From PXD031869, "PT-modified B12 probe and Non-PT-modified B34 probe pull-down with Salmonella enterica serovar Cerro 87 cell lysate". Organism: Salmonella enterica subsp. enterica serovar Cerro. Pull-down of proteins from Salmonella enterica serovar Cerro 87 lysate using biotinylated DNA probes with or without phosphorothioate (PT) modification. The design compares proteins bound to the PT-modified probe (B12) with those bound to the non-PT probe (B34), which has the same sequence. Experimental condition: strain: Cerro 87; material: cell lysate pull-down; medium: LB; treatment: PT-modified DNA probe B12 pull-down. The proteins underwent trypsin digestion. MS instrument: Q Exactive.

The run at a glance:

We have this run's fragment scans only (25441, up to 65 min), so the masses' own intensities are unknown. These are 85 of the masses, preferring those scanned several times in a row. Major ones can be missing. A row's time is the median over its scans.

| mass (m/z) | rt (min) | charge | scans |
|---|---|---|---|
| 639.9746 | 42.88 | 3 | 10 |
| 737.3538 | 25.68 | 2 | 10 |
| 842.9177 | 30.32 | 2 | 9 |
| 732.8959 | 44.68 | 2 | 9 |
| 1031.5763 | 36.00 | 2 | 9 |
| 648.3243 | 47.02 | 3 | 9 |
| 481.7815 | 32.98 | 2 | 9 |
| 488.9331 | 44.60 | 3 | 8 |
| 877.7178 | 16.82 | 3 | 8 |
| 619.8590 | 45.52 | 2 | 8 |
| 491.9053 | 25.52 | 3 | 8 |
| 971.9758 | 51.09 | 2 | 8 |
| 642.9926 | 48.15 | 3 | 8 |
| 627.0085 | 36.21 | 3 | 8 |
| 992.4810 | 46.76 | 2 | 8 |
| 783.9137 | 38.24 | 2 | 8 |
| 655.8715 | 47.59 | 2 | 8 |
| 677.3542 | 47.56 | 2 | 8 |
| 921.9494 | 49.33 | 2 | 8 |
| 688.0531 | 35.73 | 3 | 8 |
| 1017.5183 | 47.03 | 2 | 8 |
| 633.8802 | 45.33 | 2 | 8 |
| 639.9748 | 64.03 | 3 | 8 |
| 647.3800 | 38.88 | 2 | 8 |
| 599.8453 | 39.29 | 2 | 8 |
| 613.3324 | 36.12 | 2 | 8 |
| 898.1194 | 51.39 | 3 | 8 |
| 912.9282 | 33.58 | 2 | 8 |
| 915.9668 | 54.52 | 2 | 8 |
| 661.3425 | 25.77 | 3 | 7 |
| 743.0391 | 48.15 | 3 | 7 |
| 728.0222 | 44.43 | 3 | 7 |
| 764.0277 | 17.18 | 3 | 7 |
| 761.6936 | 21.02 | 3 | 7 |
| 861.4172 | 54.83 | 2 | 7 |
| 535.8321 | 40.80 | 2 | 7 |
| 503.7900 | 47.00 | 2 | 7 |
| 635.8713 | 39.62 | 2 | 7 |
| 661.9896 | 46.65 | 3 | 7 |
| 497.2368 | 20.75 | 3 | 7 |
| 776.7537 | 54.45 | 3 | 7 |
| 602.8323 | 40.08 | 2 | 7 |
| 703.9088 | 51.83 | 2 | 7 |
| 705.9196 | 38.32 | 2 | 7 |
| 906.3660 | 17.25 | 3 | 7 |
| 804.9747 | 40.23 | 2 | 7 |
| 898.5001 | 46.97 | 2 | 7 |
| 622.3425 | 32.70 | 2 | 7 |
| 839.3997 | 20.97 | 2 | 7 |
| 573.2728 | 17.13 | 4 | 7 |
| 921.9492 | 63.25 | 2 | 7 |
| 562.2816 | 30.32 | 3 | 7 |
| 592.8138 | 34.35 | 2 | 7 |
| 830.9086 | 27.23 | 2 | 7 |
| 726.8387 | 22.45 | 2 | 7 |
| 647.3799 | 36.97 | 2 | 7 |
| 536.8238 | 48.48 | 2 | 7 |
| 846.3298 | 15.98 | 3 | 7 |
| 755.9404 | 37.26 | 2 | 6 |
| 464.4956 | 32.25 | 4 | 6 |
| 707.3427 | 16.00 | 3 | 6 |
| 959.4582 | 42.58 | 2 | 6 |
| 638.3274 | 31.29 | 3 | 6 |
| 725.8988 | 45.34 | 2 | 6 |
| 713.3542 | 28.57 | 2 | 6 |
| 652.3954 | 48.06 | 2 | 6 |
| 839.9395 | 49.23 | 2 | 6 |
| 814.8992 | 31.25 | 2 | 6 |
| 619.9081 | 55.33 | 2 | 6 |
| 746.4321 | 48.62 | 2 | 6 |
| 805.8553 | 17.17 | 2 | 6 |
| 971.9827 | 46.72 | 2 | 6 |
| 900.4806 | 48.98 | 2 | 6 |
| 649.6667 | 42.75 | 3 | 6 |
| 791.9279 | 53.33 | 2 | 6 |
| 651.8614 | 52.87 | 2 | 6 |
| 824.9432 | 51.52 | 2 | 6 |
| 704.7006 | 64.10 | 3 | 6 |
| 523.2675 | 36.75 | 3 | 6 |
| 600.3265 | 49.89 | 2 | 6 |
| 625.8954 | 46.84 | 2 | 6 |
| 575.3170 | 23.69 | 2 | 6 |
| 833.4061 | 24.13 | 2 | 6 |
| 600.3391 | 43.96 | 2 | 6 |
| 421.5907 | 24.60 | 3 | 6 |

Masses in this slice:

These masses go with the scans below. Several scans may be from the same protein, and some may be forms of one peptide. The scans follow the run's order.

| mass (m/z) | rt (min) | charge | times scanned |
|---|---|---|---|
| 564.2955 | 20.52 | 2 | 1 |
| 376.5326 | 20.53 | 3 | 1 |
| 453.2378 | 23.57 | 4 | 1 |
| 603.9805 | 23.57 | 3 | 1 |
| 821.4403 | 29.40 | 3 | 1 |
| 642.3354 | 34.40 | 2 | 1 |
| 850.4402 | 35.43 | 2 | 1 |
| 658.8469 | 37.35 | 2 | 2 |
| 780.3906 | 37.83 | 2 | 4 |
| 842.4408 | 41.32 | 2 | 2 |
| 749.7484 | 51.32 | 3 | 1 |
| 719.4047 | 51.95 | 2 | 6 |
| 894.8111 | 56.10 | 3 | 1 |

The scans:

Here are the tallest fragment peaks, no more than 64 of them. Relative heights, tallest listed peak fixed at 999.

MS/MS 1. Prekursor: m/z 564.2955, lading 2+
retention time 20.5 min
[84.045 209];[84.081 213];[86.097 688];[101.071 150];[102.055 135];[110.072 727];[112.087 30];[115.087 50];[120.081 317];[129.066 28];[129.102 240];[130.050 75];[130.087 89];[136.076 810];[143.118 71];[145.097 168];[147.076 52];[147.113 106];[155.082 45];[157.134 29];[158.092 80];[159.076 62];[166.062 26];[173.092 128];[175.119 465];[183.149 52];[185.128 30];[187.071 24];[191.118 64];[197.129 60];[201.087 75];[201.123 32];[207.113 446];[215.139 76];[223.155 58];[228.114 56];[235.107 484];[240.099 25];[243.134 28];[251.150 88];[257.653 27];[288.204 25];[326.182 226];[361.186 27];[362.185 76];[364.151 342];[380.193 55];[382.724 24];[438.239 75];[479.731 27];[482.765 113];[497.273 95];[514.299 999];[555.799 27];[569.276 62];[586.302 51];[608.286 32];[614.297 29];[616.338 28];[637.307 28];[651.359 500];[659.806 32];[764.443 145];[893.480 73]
Match: YAEIHPLER
Certainty: 99%
Peaks accounted for: [(84.045, "imm. E-H2O"), (86.097, "imm. L/I"), (102.055, "imm. E"), (110.072, "imm. H"), (112.087, "imm. R-NH3"), (136.076, "imm. Y"), (158.092, "y1-NH3"), (173.092, "internal AE-CO"), (175.119, "y1"), (201.087, "internal AE"), (207.113, "a2"), (215.139, "internal EI-CO"), (223.155, "internal IH-CO"), (235.107, "b2"), (243.134, "internal EI"), (251.150, "internal IH"), (257.653, "y4 2+"), (326.182, "y5 2+"), (362.185, "internal EIH-H2O"), (364.151, "b3"), (380.193, "internal EIH"), (382.724, "y6 2+"), (438.239, "y7-H2O 2+"), (482.765, "y8 2+"), (497.273, "y4-NH3"), (514.299, "y4"), (586.302, "a5"), (614.297, "b5"), (651.359, "y5"), (764.443, "y6"), (893.480, "y7")]

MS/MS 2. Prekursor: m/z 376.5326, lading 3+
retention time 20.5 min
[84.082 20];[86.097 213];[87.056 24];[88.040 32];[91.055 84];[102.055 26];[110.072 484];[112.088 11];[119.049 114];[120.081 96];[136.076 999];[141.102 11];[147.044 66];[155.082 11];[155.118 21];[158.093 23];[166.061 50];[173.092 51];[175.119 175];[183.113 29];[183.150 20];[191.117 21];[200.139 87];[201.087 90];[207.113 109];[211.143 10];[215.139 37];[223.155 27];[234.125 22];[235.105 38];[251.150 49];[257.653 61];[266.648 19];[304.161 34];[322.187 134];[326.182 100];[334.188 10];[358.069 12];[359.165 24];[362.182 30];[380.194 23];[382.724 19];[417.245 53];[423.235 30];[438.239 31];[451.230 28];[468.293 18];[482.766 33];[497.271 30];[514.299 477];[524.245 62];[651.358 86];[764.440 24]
The same neutral mass as scan 1, at another charge and at about the same time. The peaks in common include scan 1's y1, y4, y4 2+, y5, y5 2+, y6, y6 2+ and y8 2+.
Match: YAEIHPLER
Certainty: 99%
Peaks accounted for: [(86.097, "imm. L/I"), (102.055, "imm. E"), (110.072, "imm. H"), (112.088, "imm. R-NH3"), (136.076, "imm. Y"), (158.093, "y1-NH3"), (173.092, "internal AE-CO"), (175.119, "y1"), (183.150, "internal PL-CO"), (201.087, "internal AE"), (207.113, "a2"), (211.143, "internal PL"), (223.155, "internal IH-CO"), (235.105, "b2"), (251.150, "internal IH"), (257.653, "y4 2+"), (304.161, "y2"), (326.182, "y5 2+"), (362.182, "internal EIH-H2O"), (380.194, "internal EIH"), (382.724, "y6 2+"), (417.245, "y3"), (438.239, "y7-H2O 2+"), (451.230, "internal AEIH"), (482.766, "y8 2+"), (497.271, "y4-NH3"), (514.299, "y4"), (651.358, "y5"), (764.440, "y6")]

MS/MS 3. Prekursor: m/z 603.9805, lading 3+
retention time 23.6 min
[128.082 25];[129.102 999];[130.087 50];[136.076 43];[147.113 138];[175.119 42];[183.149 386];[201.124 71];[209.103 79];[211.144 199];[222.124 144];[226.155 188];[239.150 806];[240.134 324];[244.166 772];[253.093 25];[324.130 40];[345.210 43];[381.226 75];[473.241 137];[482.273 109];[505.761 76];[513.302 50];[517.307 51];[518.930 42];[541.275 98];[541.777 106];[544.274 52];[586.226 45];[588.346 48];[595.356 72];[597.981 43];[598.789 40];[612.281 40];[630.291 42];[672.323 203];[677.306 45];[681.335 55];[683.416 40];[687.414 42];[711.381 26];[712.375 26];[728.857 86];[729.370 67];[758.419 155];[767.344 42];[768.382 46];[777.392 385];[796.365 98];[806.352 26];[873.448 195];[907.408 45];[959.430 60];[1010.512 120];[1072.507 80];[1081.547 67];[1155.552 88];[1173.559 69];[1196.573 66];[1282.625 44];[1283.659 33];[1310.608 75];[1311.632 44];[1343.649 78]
Match: QKPIFDAHDYLTHPK
Certainty: 99%
Peaks accounted for: [(129.102, "y1-H2O"), (130.087, "y1-NH3"), (136.076, "imm. Y"), (147.113, "y1"), (183.149, "internal PI-CO"), (209.103, "internal AH"), (211.144, "internal PI"), (226.155, "y2-H2O"), (239.150, "b2-H2O"), (240.134, "b2-NH3"), (244.166, "y2"), (253.093, "internal HD"), (324.130, "internal DAH"), (381.226, "y3"), (473.241, "internal PIFD"), (482.273, "y4"), (505.761, "y8 2+"), (541.275, "y9 2+"), (541.777, "y9 2+ isotope"), (544.274, "internal PIFDA"), (595.356, "y5"), (597.981, "precursor-H2O 3+"), (598.789, "y10 2+"), (672.323, "y11 2+"), (681.335, "internal PIFDAH"), (711.381, "b6-H2O"), (758.419, "y6"), (768.382, "y13-H2O 2+"), (777.392, "y13 2+"), (873.448, "y7"), (1010.512, "y8"), (1081.547, "y9"), (1196.573, "y10"), (1311.632, "b11-NH3"), (1343.649, "y11")]

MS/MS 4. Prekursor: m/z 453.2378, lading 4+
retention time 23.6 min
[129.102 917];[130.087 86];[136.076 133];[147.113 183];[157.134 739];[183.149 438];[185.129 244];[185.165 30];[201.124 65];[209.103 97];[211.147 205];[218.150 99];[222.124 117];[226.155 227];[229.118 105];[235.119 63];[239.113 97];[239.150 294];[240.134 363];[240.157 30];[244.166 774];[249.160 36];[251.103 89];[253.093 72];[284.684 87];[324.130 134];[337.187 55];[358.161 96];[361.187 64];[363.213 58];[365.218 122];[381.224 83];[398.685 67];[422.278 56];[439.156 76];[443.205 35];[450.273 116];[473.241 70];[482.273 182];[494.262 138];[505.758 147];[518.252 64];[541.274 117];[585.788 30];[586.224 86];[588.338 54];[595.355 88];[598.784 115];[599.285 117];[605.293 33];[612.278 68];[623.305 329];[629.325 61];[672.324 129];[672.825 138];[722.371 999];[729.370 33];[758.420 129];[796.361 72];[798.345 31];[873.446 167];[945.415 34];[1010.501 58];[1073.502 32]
Same neutral mass as scan 3, at another charge and at about the same time. Shared peaks include scan 3's y5, y6, y7, y8, y8 2+, y9 2+, y10 2+ and y11 2+.
Match: QKPIFDAHDYLTHPK
Certainty: 99%
Peaks accounted for: [(129.102, "y1-H2O"), (130.087, "y1-NH3"), (136.076, "imm. Y"), (147.113, "y1"), (226.155, "y2-H2O"), (239.150, "b2-H2O"), (240.134, "b2-NH3"), (240.157, "b2-H2O isotope"), (244.166, "y2"), (324.130, "internal DAH"), (337.187, "b3-NH3"), (361.187, "y9 3+"), (363.213, "y3-H2O"), (381.224, "y3"), (439.156, "internal DAHD"), (450.273, "b4-NH3"), (473.241, "internal PIFD"), (482.273, "y4"), (505.758, "y8 2+"), (518.252, "b9-NH3 2+"), (541.274, "y9 2+"), (595.355, "y5"), (598.784, "y10 2+"), (599.285, "b10-H2O 2+"), (672.324, "y11 2+"), (672.825, "y11 2+ isotope"), (758.420, "y6"), (873.446, "y7"), (1010.501, "y8")]

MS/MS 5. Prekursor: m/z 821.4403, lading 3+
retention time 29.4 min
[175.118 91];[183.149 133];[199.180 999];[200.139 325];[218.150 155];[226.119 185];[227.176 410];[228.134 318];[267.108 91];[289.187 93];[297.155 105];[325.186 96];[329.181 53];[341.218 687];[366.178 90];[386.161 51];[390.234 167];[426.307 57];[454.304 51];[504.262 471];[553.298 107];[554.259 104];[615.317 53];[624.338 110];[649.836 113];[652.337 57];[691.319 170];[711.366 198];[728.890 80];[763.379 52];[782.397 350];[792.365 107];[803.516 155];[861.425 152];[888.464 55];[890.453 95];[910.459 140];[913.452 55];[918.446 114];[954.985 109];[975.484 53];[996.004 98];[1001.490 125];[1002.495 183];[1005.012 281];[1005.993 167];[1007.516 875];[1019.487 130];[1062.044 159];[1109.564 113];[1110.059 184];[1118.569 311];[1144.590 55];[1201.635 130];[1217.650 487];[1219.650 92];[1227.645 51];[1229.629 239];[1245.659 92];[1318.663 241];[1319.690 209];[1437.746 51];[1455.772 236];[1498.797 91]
Match: IINITSVHEHTPLPQASAYTAAK
Certainty: 99%
Peaks accounted for: [(199.180, "a2"), (200.139, "y2-H2O"), (218.150, "y2"), (226.119, "internal PQ"), (227.176, "b2"), (228.134, "internal IN"), (267.108, "internal HE"), (289.187, "y3"), (297.155, "internal PQA"), (329.181, "internal NIT"), (341.218, "b3"), (366.178, "internal VHE"), (390.234, "y4"), (426.307, "a4"), (454.304, "b4"), (504.262, "y10 2+"), (553.298, "y5"), (624.338, "y6"), (711.366, "y7"), (782.397, "y8"), (861.425, "y16 2+"), (910.459, "y9"), (996.004, "y19-H2O 2+"), (1005.012, "y19 2+"), (1007.516, "y10"), (1109.564, "y21-H2O 2+"), (1110.059, "y21-NH3 2+"), (1118.569, "y21 2+"), (1217.650, "y12"), (1227.645, "b11-H2O"), (1245.659, "b11"), (1437.746, "y14-H2O")]

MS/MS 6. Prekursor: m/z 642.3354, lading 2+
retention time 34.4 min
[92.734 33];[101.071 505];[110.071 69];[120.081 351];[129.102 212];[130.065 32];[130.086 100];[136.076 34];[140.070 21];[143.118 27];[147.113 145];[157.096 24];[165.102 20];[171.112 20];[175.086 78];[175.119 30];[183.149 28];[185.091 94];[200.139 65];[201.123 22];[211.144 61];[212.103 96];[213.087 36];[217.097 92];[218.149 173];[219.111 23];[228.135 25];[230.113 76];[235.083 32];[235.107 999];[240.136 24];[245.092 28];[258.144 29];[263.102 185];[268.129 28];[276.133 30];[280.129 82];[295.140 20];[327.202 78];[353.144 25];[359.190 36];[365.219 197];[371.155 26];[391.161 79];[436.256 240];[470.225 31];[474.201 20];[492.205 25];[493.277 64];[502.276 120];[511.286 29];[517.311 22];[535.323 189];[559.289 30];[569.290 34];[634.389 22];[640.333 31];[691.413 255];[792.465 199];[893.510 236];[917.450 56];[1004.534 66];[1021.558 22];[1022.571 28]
Match: DFQTTGVVAFAK
Certainty: 99%
Peaks accounted for: [(101.071, "imm. Q"), (120.081, "imm. F"), (129.102, "y1-H2O"), (130.086, "y1-NH3"), (143.118, "internal VA-CO"), (147.113, "y1"), (157.096, "internal GV"), (171.112, "internal VA"), (200.139, "y2-H2O"), (201.123, "y2-NH3"), (212.103, "internal QT-H2O"), (218.149, "y2"), (219.111, "internal AF"), (230.113, "internal QT"), (235.107, "a2"), (240.136, "internal TGV-H2O"), (245.092, "b2-H2O"), (258.144, "internal TGV"), (263.102, "b2"), (276.133, "internal FQ"), (327.202, "internal GVVA"), (359.190, "internal TTGV"), (365.219, "y3"), (391.161, "b3"), (436.256, "y4"), (474.201, "b4-H2O"), (492.205, "b4"), (502.276, "y10-H2O 2+"), (511.286, "y10 2+"), (535.323, "y5"), (634.389, "y6"), (691.413, "y7"), (792.465, "y8"), (893.510, "y9"), (1004.534, "y10-NH3"), (1021.558, "y10")]

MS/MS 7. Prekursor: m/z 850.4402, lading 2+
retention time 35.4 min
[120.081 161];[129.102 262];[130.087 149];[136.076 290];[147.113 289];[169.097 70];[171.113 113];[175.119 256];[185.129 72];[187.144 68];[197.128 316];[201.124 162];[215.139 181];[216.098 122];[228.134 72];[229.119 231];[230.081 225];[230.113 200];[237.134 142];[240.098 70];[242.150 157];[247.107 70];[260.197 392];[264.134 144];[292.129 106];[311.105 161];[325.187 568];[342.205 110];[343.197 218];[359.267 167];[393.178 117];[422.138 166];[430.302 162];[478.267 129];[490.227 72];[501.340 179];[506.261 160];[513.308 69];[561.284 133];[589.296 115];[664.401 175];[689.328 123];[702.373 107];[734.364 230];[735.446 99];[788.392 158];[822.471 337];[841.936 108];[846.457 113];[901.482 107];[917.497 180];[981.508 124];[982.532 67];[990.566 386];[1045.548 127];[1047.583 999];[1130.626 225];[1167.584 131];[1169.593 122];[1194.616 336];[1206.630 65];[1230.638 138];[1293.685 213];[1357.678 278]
Match: LTQYM[+15.9949]GPASAYAAVLK
Certainty: 99%
Peaks accounted for: [(129.102, "y1-H2O"), (130.087, "y1-NH3"), (136.076, "imm. Y"), (147.113, "y1"), (169.097, "internal PA"), (171.113, "internal AV"), (187.144, "a2"), (197.128, "b2-H2O"), (215.139, "b2"), (230.113, "internal TQ"), (242.150, "internal AAV"), (260.197, "y2"), (264.134, "internal QY-CO"), (292.129, "internal QY"), (311.105, "internal YM[+15.9949]"), (325.187, "b3-H2O"), (343.197, "b3"), (359.267, "y3"), (393.178, "internal TQY"), (430.302, "y4"), (478.267, "a4"), (490.227, "internal PASAY"), (501.340, "y5"), (506.261, "b4"), (589.296, "y12-NH3 2+"), (664.401, "y6"), (734.364, "y14-H2O 2+"), (735.446, "y7"), (822.471, "y8"), (990.566, "y10"), (1047.583, "y11"), (1130.626, "y12-CH4SO"), (1194.616, "y12"), (1293.685, "y13-CH4SO"), (1357.678, "y13")]

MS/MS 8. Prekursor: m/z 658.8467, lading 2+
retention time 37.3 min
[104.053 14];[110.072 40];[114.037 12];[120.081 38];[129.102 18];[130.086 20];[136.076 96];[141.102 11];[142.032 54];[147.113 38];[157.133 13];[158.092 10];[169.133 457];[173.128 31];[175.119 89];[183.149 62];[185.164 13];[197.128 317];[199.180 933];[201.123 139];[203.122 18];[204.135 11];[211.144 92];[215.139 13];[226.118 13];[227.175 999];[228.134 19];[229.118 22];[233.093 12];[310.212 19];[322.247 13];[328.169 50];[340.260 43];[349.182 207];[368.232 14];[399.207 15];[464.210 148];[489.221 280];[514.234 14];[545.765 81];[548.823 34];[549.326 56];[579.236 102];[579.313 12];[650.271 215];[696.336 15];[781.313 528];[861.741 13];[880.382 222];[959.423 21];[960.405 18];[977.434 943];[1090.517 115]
Match: LILPVMADDSSR
Certainty: 99%
Peaks accounted for: [(104.053, "imm. M"), (158.092, "y1-NH3"), (169.133, "internal PV-CO"), (175.119, "y1"), (183.149, "internal LP-CO"), (197.128, "internal PV"), (199.180, "a2"), (211.144, "internal LP"), (227.175, "b2"), (310.212, "internal LPV"), (322.247, "b3-H2O"), (328.169, "internal PVM"), (340.260, "b3"), (349.182, "y3"), (399.207, "internal PVMA"), (464.210, "y4"), (489.221, "y9 2+"), (514.234, "internal PVMAD"), (545.765, "y10 2+"), (579.236, "y5"), (650.271, "y6"), (781.313, "y7"), (880.382, "y8"), (959.423, "y9-H2O"), (960.405, "y9-NH3"), (977.434, "y9"), (1090.517, "y10")]

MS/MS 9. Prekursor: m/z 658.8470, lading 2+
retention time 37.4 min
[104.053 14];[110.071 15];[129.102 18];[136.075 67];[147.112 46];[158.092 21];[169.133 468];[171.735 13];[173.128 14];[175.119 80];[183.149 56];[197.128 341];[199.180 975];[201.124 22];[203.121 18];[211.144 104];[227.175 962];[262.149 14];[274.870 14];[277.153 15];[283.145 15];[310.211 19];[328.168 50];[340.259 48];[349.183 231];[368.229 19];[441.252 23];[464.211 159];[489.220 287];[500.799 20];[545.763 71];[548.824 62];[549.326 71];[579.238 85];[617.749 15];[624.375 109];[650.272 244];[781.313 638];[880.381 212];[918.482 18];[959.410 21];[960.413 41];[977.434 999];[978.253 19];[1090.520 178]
The same precursor as scan 8 and at about the same time. The peaks in common include scan 8's y5, y6, y7, y8, y9, y9 2+, y10 and y10 2+.
Match: LILPVMADDSSR
Certainty: 99%
Peaks accounted for: [(104.053, "imm. M"), (158.092, "y1-NH3"), (169.133, "internal PV-CO"), (175.119, "y1"), (183.149, "internal LP-CO"), (197.128, "internal PV"), (199.180, "a2"), (211.144, "internal LP"), (227.175, "b2"), (262.149, "y2"), (310.211, "internal LPV"), (328.168, "internal PVM"), (340.259, "b3"), (349.183, "y3"), (441.252, "internal LPVM"), (464.211, "y4"), (489.220, "y9 2+"), (545.763, "y10 2+"), (579.238, "y5"), (650.272, "y6"), (781.313, "y7"), (880.381, "y8"), (960.413, "y9-NH3"), (977.434, "y9"), (1090.520, "y10")]

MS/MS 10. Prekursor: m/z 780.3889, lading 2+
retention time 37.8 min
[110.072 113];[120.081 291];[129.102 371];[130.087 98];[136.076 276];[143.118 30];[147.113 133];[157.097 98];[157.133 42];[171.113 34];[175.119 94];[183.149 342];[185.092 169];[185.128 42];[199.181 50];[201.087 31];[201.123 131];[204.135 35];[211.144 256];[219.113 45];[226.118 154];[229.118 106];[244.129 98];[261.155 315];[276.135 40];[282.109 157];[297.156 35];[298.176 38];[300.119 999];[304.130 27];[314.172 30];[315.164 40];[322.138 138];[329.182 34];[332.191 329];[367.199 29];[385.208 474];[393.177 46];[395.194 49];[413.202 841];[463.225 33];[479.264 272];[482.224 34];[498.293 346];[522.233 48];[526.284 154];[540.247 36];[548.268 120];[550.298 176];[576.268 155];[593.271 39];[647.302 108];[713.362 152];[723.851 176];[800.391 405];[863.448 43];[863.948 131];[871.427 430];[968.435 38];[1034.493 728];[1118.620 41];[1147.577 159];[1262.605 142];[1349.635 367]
Match: LPSDIYASYAFANK
Certainty: 99%
Peaks accounted for: [(120.081, "imm. F"), (129.102, "y1-H2O"), (130.087, "y1-NH3"), (136.076, "imm. Y"), (147.113, "y1"), (157.097, "internal PS-CO"), (183.149, "a2"), (185.092, "internal PS"), (201.123, "internal DI-CO"), (211.144, "b2"), (219.113, "internal AF"), (229.118, "internal DI"), (244.129, "y2-NH3"), (261.155, "y2"), (282.109, "internal PSD-H2O"), (298.176, "b3"), (300.119, "internal PSD"), (304.130, "internal YAS-H2O"), (315.164, "y3-NH3"), (322.138, "internal YAS"), (332.191, "y3"), (385.208, "a4"), (393.177, "internal ASYA"), (395.194, "b4-H2O"), (413.202, "b4"), (479.264, "y4"), (498.293, "a5"), (526.284, "b5"), (550.298, "y5"), (576.268, "internal PSDIY"), (647.302, "internal PSDIYA"), (713.362, "y6"), (723.851, "y13 2+"), (800.391, "y7"), (871.427, "y8"), (1034.493, "y9"), (1147.577, "y10"), (1262.605, "y11"), (1349.635, "y12")]

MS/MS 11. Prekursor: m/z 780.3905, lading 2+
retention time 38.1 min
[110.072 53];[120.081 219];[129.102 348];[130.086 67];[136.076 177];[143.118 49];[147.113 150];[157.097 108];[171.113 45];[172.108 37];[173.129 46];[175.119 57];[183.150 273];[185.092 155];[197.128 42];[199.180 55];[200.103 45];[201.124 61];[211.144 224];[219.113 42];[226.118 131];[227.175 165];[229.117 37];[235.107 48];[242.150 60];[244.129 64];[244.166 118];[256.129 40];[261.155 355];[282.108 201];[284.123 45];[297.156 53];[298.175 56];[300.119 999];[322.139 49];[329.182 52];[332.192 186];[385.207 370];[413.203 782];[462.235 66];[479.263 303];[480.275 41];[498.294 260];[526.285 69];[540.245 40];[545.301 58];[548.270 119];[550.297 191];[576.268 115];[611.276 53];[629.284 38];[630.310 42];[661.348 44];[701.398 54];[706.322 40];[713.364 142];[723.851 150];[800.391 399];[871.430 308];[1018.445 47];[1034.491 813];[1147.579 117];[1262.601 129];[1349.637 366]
The same precursor as scan 10 and at about the same time. Shared peaks include scan 10's y6, y7, y8, y9, y10, y11, y12 and y13 2+.
Match: LPSDIYASYAFANK
Certainty: 99%
Peaks accounted for: [(120.081, "imm. F"), (129.102, "y1-H2O"), (130.086, "y1-NH3"), (136.076, "imm. Y"), (147.113, "y1"), (157.097, "internal PS-CO"), (183.150, "a2"), (185.092, "internal PS"), (201.124, "internal DI-CO"), (211.144, "b2"), (219.113, "internal AF"), (229.117, "internal DI"), (235.107, "internal YA"), (244.129, "y2-NH3"), (261.155, "y2"), (282.108, "internal PSD-H2O"), (298.175, "b3"), (300.119, "internal PSD"), (322.139, "internal YAS"), (332.192, "y3"), (385.207, "a4"), (413.203, "b4"), (462.235, "y4-NH3"), (479.263, "y4"), (498.294, "a5"), (526.285, "b5"), (550.297, "y5"), (576.268, "internal PSDIY"), (713.364, "y6"), (723.851, "y13 2+"), (800.391, "y7"), (871.430, "y8"), (1034.491, "y9"), (1147.579, "y10"), (1262.601, "y11"), (1349.637, "y12")]

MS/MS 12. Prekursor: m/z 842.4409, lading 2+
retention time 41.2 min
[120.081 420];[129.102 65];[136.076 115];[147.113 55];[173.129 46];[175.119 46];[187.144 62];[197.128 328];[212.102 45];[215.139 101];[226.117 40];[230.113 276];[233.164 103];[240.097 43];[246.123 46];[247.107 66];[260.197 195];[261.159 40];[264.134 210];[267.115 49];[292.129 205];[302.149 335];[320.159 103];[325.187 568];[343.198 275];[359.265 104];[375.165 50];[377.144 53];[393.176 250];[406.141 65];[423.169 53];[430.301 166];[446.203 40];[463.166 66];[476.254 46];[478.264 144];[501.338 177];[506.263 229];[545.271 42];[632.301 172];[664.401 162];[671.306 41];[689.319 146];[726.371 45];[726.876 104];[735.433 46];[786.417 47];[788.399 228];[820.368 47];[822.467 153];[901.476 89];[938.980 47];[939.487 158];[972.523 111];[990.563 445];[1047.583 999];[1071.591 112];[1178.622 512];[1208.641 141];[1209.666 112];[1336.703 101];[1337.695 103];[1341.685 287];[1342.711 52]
Relative to scan 7, the neutral mass is about 16.00 Da lighter. Recurring here: scan 7's y3, y4, y5, y6, y7, y8, y10 and y11. Moved by the same mass: that scan's y12 to 1178.622, y13 to 1341.685.
Match: LTQYMGPASAYAAVLK
Certainty: 99%
Peaks accounted for: [(129.102, "y1-H2O"), (136.076, "imm. Y"), (147.113, "y1"), (187.144, "a2"), (197.128, "b2-H2O"), (212.102, "internal TQ-H2O"), (215.139, "b2"), (226.117, "internal GPA"), (230.113, "internal TQ"), (260.197, "y2"), (264.134, "internal QY-CO"), (292.129, "internal QY"), (325.187, "b3-H2O"), (343.198, "b3"), (359.265, "y3"), (375.165, "internal TQY-H2O"), (393.176, "internal TQY"), (423.169, "internal QYM"), (430.301, "y4"), (478.264, "a4"), (501.338, "y5"), (506.263, "b4"), (664.401, "y6"), (726.371, "y14-H2O 2+"), (735.433, "y7"), (822.467, "y8"), (990.563, "y10"), (1047.583, "y11"), (1178.622, "y12"), (1341.685, "y13")]

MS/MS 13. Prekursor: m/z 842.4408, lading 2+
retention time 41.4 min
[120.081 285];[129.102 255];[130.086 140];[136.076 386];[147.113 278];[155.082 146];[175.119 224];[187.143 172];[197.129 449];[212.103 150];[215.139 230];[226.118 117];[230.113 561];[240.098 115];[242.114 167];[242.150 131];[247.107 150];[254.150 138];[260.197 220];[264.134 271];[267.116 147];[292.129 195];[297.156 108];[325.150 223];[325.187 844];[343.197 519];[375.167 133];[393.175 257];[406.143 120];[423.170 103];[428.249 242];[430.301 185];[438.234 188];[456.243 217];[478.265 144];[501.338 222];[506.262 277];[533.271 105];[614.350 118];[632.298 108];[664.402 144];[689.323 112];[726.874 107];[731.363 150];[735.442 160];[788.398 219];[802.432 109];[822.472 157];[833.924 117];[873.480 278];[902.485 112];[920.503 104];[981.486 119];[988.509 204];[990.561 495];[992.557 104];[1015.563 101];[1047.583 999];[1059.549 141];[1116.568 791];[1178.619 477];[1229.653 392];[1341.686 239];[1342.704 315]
Same precursor as scan 12 and at about the same time. Shared peaks include scan 12's y5, y6, y7, y8, y10, y11, y12 and y13.
Match: LTQYMGPASAYAAVLK
Certainty: 99%
Peaks accounted for: [(129.102, "y1-H2O"), (130.086, "y1-NH3"), (136.076, "imm. Y"), (147.113, "y1"), (155.082, "internal GP"), (187.143, "a2"), (197.129, "b2-H2O"), (212.103, "internal TQ-H2O"), (215.139, "b2"), (226.118, "internal GPA"), (230.113, "internal TQ"), (242.150, "internal AAV"), (260.197, "y2"), (264.134, "internal QY-CO"), (292.129, "internal QY"), (325.187, "b3-H2O"), (343.197, "b3"), (375.167, "internal TQY-H2O"), (393.175, "internal TQY"), (423.170, "internal QYM"), (430.301, "y4"), (478.265, "a4"), (501.338, "y5"), (506.262, "b4"), (664.402, "y6"), (735.442, "y7"), (822.472, "y8"), (833.924, "precursor-NH3 2+"), (990.561, "y10"), (1047.583, "y11"), (1178.619, "y12"), (1341.686, "y13")]

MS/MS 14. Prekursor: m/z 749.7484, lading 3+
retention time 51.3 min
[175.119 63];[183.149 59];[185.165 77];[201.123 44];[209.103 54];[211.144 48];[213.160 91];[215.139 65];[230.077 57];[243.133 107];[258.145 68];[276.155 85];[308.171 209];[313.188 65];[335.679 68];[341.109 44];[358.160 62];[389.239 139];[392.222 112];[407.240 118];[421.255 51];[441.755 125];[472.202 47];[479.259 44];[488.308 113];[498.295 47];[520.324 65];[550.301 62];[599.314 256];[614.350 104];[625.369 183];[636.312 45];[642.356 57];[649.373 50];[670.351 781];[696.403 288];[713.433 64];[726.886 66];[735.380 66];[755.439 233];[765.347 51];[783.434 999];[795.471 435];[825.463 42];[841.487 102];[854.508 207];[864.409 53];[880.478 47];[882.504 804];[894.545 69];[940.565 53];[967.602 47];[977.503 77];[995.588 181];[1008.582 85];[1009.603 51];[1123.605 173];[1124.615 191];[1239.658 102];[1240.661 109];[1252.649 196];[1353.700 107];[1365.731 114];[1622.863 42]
Match: unidentified

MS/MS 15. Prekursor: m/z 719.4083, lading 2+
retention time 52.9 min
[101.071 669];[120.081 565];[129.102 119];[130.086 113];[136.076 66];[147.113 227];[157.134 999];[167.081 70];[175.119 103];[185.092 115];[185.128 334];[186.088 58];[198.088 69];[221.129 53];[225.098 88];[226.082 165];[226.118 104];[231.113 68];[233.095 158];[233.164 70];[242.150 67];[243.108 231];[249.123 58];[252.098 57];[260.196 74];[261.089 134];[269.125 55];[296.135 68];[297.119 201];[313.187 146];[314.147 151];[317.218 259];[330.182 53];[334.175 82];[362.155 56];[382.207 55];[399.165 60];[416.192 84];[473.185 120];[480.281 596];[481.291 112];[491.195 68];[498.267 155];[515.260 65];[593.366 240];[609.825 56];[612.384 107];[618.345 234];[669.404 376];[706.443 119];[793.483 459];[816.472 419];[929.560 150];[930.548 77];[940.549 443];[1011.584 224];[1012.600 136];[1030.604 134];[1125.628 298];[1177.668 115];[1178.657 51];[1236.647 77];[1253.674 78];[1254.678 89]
Match: AIQNAFSLIYGLK
Certainty: 99%
Peaks accounted for: [(101.071, "imm. Q"), (120.081, "imm. F"), (129.102, "y1-H2O"), (130.086, "y1-NH3"), (136.076, "imm. Y"), (147.113, "y1"), (157.134, "a2"), (185.128, "b2"), (186.088, "internal NA"), (242.150, "internal IQ"), (243.108, "internal QN"), (260.196, "y2"), (313.187, "b3"), (314.147, "internal QNA"), (317.218, "y3"), (334.175, "internal IYG"), (480.281, "y4"), (498.267, "b5"), (593.366, "y5"), (618.345, "y11-H2O 2+"), (706.443, "y6"), (793.483, "y7"), (940.549, "y8"), (1011.584, "y9"), (1125.628, "y10")]

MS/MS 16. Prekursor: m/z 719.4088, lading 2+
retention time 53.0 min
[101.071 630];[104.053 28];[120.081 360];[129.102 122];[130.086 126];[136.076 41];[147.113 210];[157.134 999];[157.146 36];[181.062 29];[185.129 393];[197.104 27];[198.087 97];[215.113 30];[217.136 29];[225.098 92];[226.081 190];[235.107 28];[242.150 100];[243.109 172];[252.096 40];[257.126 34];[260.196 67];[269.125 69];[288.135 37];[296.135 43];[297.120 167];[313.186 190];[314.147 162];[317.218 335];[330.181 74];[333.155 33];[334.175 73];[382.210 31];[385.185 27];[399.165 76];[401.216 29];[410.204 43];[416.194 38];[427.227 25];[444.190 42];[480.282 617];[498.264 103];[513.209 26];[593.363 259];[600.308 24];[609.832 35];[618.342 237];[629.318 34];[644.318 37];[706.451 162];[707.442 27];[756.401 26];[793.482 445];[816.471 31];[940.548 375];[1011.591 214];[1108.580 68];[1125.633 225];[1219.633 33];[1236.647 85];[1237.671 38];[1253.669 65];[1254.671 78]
The same precursor as scan 15 and at about the same time. The peaks in common include scan 15's y3, y4, y5, y6, y7, y8, y9 and y10.
Match: AIQNAFSLIYGLK
Certainty: 99%
Peaks accounted for: [(101.071, "imm. Q"), (120.081, "imm. F"), (129.102, "y1-H2O"), (130.086, "y1-NH3"), (136.076, "imm. Y"), (147.113, "y1"), (157.134, "a2"), (185.129, "b2"), (215.113, "internal QN-CO"), (235.107, "internal FS"), (242.150, "internal IQ"), (243.109, "internal QN"), (260.196, "y2"), (313.186, "b3"), (314.147, "internal QNA"), (317.218, "y3"), (333.155, "internal NAF"), (334.175, "internal IYG"), (410.204, "b4-NH3"), (427.227, "b4"), (480.282, "y4"), (498.264, "b5"), (593.363, "y5"), (618.342, "y11-H2O 2+"), (706.451, "y6"), (793.482, "y7"), (940.548, "y8"), (1011.591, "y9"), (1125.633, "y10"), (1236.647, "y11-NH3"), (1253.669, "y11"), (1254.671, "y11 isotope")]

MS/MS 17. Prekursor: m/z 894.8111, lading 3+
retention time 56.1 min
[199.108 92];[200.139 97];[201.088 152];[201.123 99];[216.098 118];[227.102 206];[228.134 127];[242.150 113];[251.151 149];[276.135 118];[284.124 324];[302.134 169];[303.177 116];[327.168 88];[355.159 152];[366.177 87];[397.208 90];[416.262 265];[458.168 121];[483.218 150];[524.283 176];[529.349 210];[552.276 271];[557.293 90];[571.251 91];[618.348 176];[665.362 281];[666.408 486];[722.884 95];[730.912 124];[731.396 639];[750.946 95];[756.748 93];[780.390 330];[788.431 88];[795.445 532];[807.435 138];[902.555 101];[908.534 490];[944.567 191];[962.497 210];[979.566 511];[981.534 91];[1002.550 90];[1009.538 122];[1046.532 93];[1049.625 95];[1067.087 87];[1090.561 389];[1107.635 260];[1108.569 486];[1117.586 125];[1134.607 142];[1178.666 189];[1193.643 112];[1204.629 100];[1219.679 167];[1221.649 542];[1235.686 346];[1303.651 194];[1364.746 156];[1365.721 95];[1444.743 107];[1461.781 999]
Match: AETIHLDLSQLPEGAQAIEHLIQR
Certainty: 50%
Next best: AETIHLDLSQLPEGAQAIEHIIQR (50%)
Peaks accounted for (first sequence): [(199.108, "internal PE-CO"), (201.088, "b2"), (201.123, "internal LS"), (216.098, "internal SQ"), (227.102, "internal PE"), (242.150, "internal QL"), (251.151, "internal IH"), (284.124, "b3-H2O"), (302.134, "b3"), (303.177, "y2"), (355.159, "internal PEGA"), (366.177, "internal HLD"), (397.208, "b4-H2O"), (416.262, "y3"), (483.218, "internal PEGAQ"), (524.283, "a5"), (529.349, "y4"), (552.276, "b5"), (618.348, "y11 2+"), (665.362, "b6"), (666.408, "y5"), (722.884, "y13-NH3 2+"), (731.396, "y13 2+"), (780.390, "b7"), (795.445, "y6"), (908.534, "y7"), (962.497, "b9-H2O"), (979.566, "y8"), (1009.538, "y18 2+"), (1090.561, "b10-H2O"), (1107.635, "y9"), (1108.569, "b10"), (1134.607, "y20 2+"), (1178.666, "y10"), (1204.629, "b11-NH3"), (1221.649, "b11"), (1235.686, "y11"), (1364.746, "y12"), (1444.743, "y13-NH3"), (1461.781, "y13")]

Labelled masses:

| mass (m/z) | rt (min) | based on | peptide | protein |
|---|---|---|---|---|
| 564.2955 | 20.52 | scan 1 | YAEIHPLER | ParA family protein (A0A3V7DK01) |
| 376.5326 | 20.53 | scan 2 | YAEIHPLER | ParA family protein (A0A3V7DK01) |
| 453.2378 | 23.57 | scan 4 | QKPIFDAHDYLTHPK | ParA family protein (A0A3V7DK01) |
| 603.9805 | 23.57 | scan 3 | QKPIFDAHDYLTHPK | ParA family protein (A0A3V7DK01) |
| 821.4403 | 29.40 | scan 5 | IINITSVHEHTPLPQASAYTAAK | Oxidoreductase UcpA (A0A2T9Q5L2) |
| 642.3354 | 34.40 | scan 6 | DFQTTGVVAFAK | ParA family protein (A0A3V7DK01) |
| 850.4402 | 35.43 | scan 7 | LTQYM[+15.9949]GPASAYAAVLK | ParA family protein (A0A3V7DK01) |
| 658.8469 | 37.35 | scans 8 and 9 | LILPVMADDSSR | ParA family protein (A0A3V7DK01) |
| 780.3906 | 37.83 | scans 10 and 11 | LPSDIYASYAFANK | ParA family protein (A0A3V7DK01) |
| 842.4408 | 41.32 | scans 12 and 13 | LTQYMGPASAYAAVLK | ParA family protein (A0A3V7DK01) |
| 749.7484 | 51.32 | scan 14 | unlabelled | - |
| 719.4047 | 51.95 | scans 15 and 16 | AIQNAFSLIYGLK | ParA family protein (A0A3V7DK01) |
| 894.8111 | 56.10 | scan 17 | AETIHLDLSQLPEGAQAIEHLIQR (I or L uncertain) | Oxidoreductase UcpA (A0A2T9Q5L2) |

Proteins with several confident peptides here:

- Scans 1, 2, 3, 4, 6, 7, 8, 9, 10, 11, 12, 13, 15 and 16: 7 peptides of ParA family protein (A8D33_23720, A0A3V7DK01). These scans cover residues 26-34, 87-101, 184-195, 197-223, 242-257 and 288-299 of its 339 residues.
- Scans 5 and 17: 2 peptides of Oxidoreductase UcpA (A6E75_16105, A0A2T9Q5L2). These scans cover residues 54-77 and 135-157 of its 253 residues.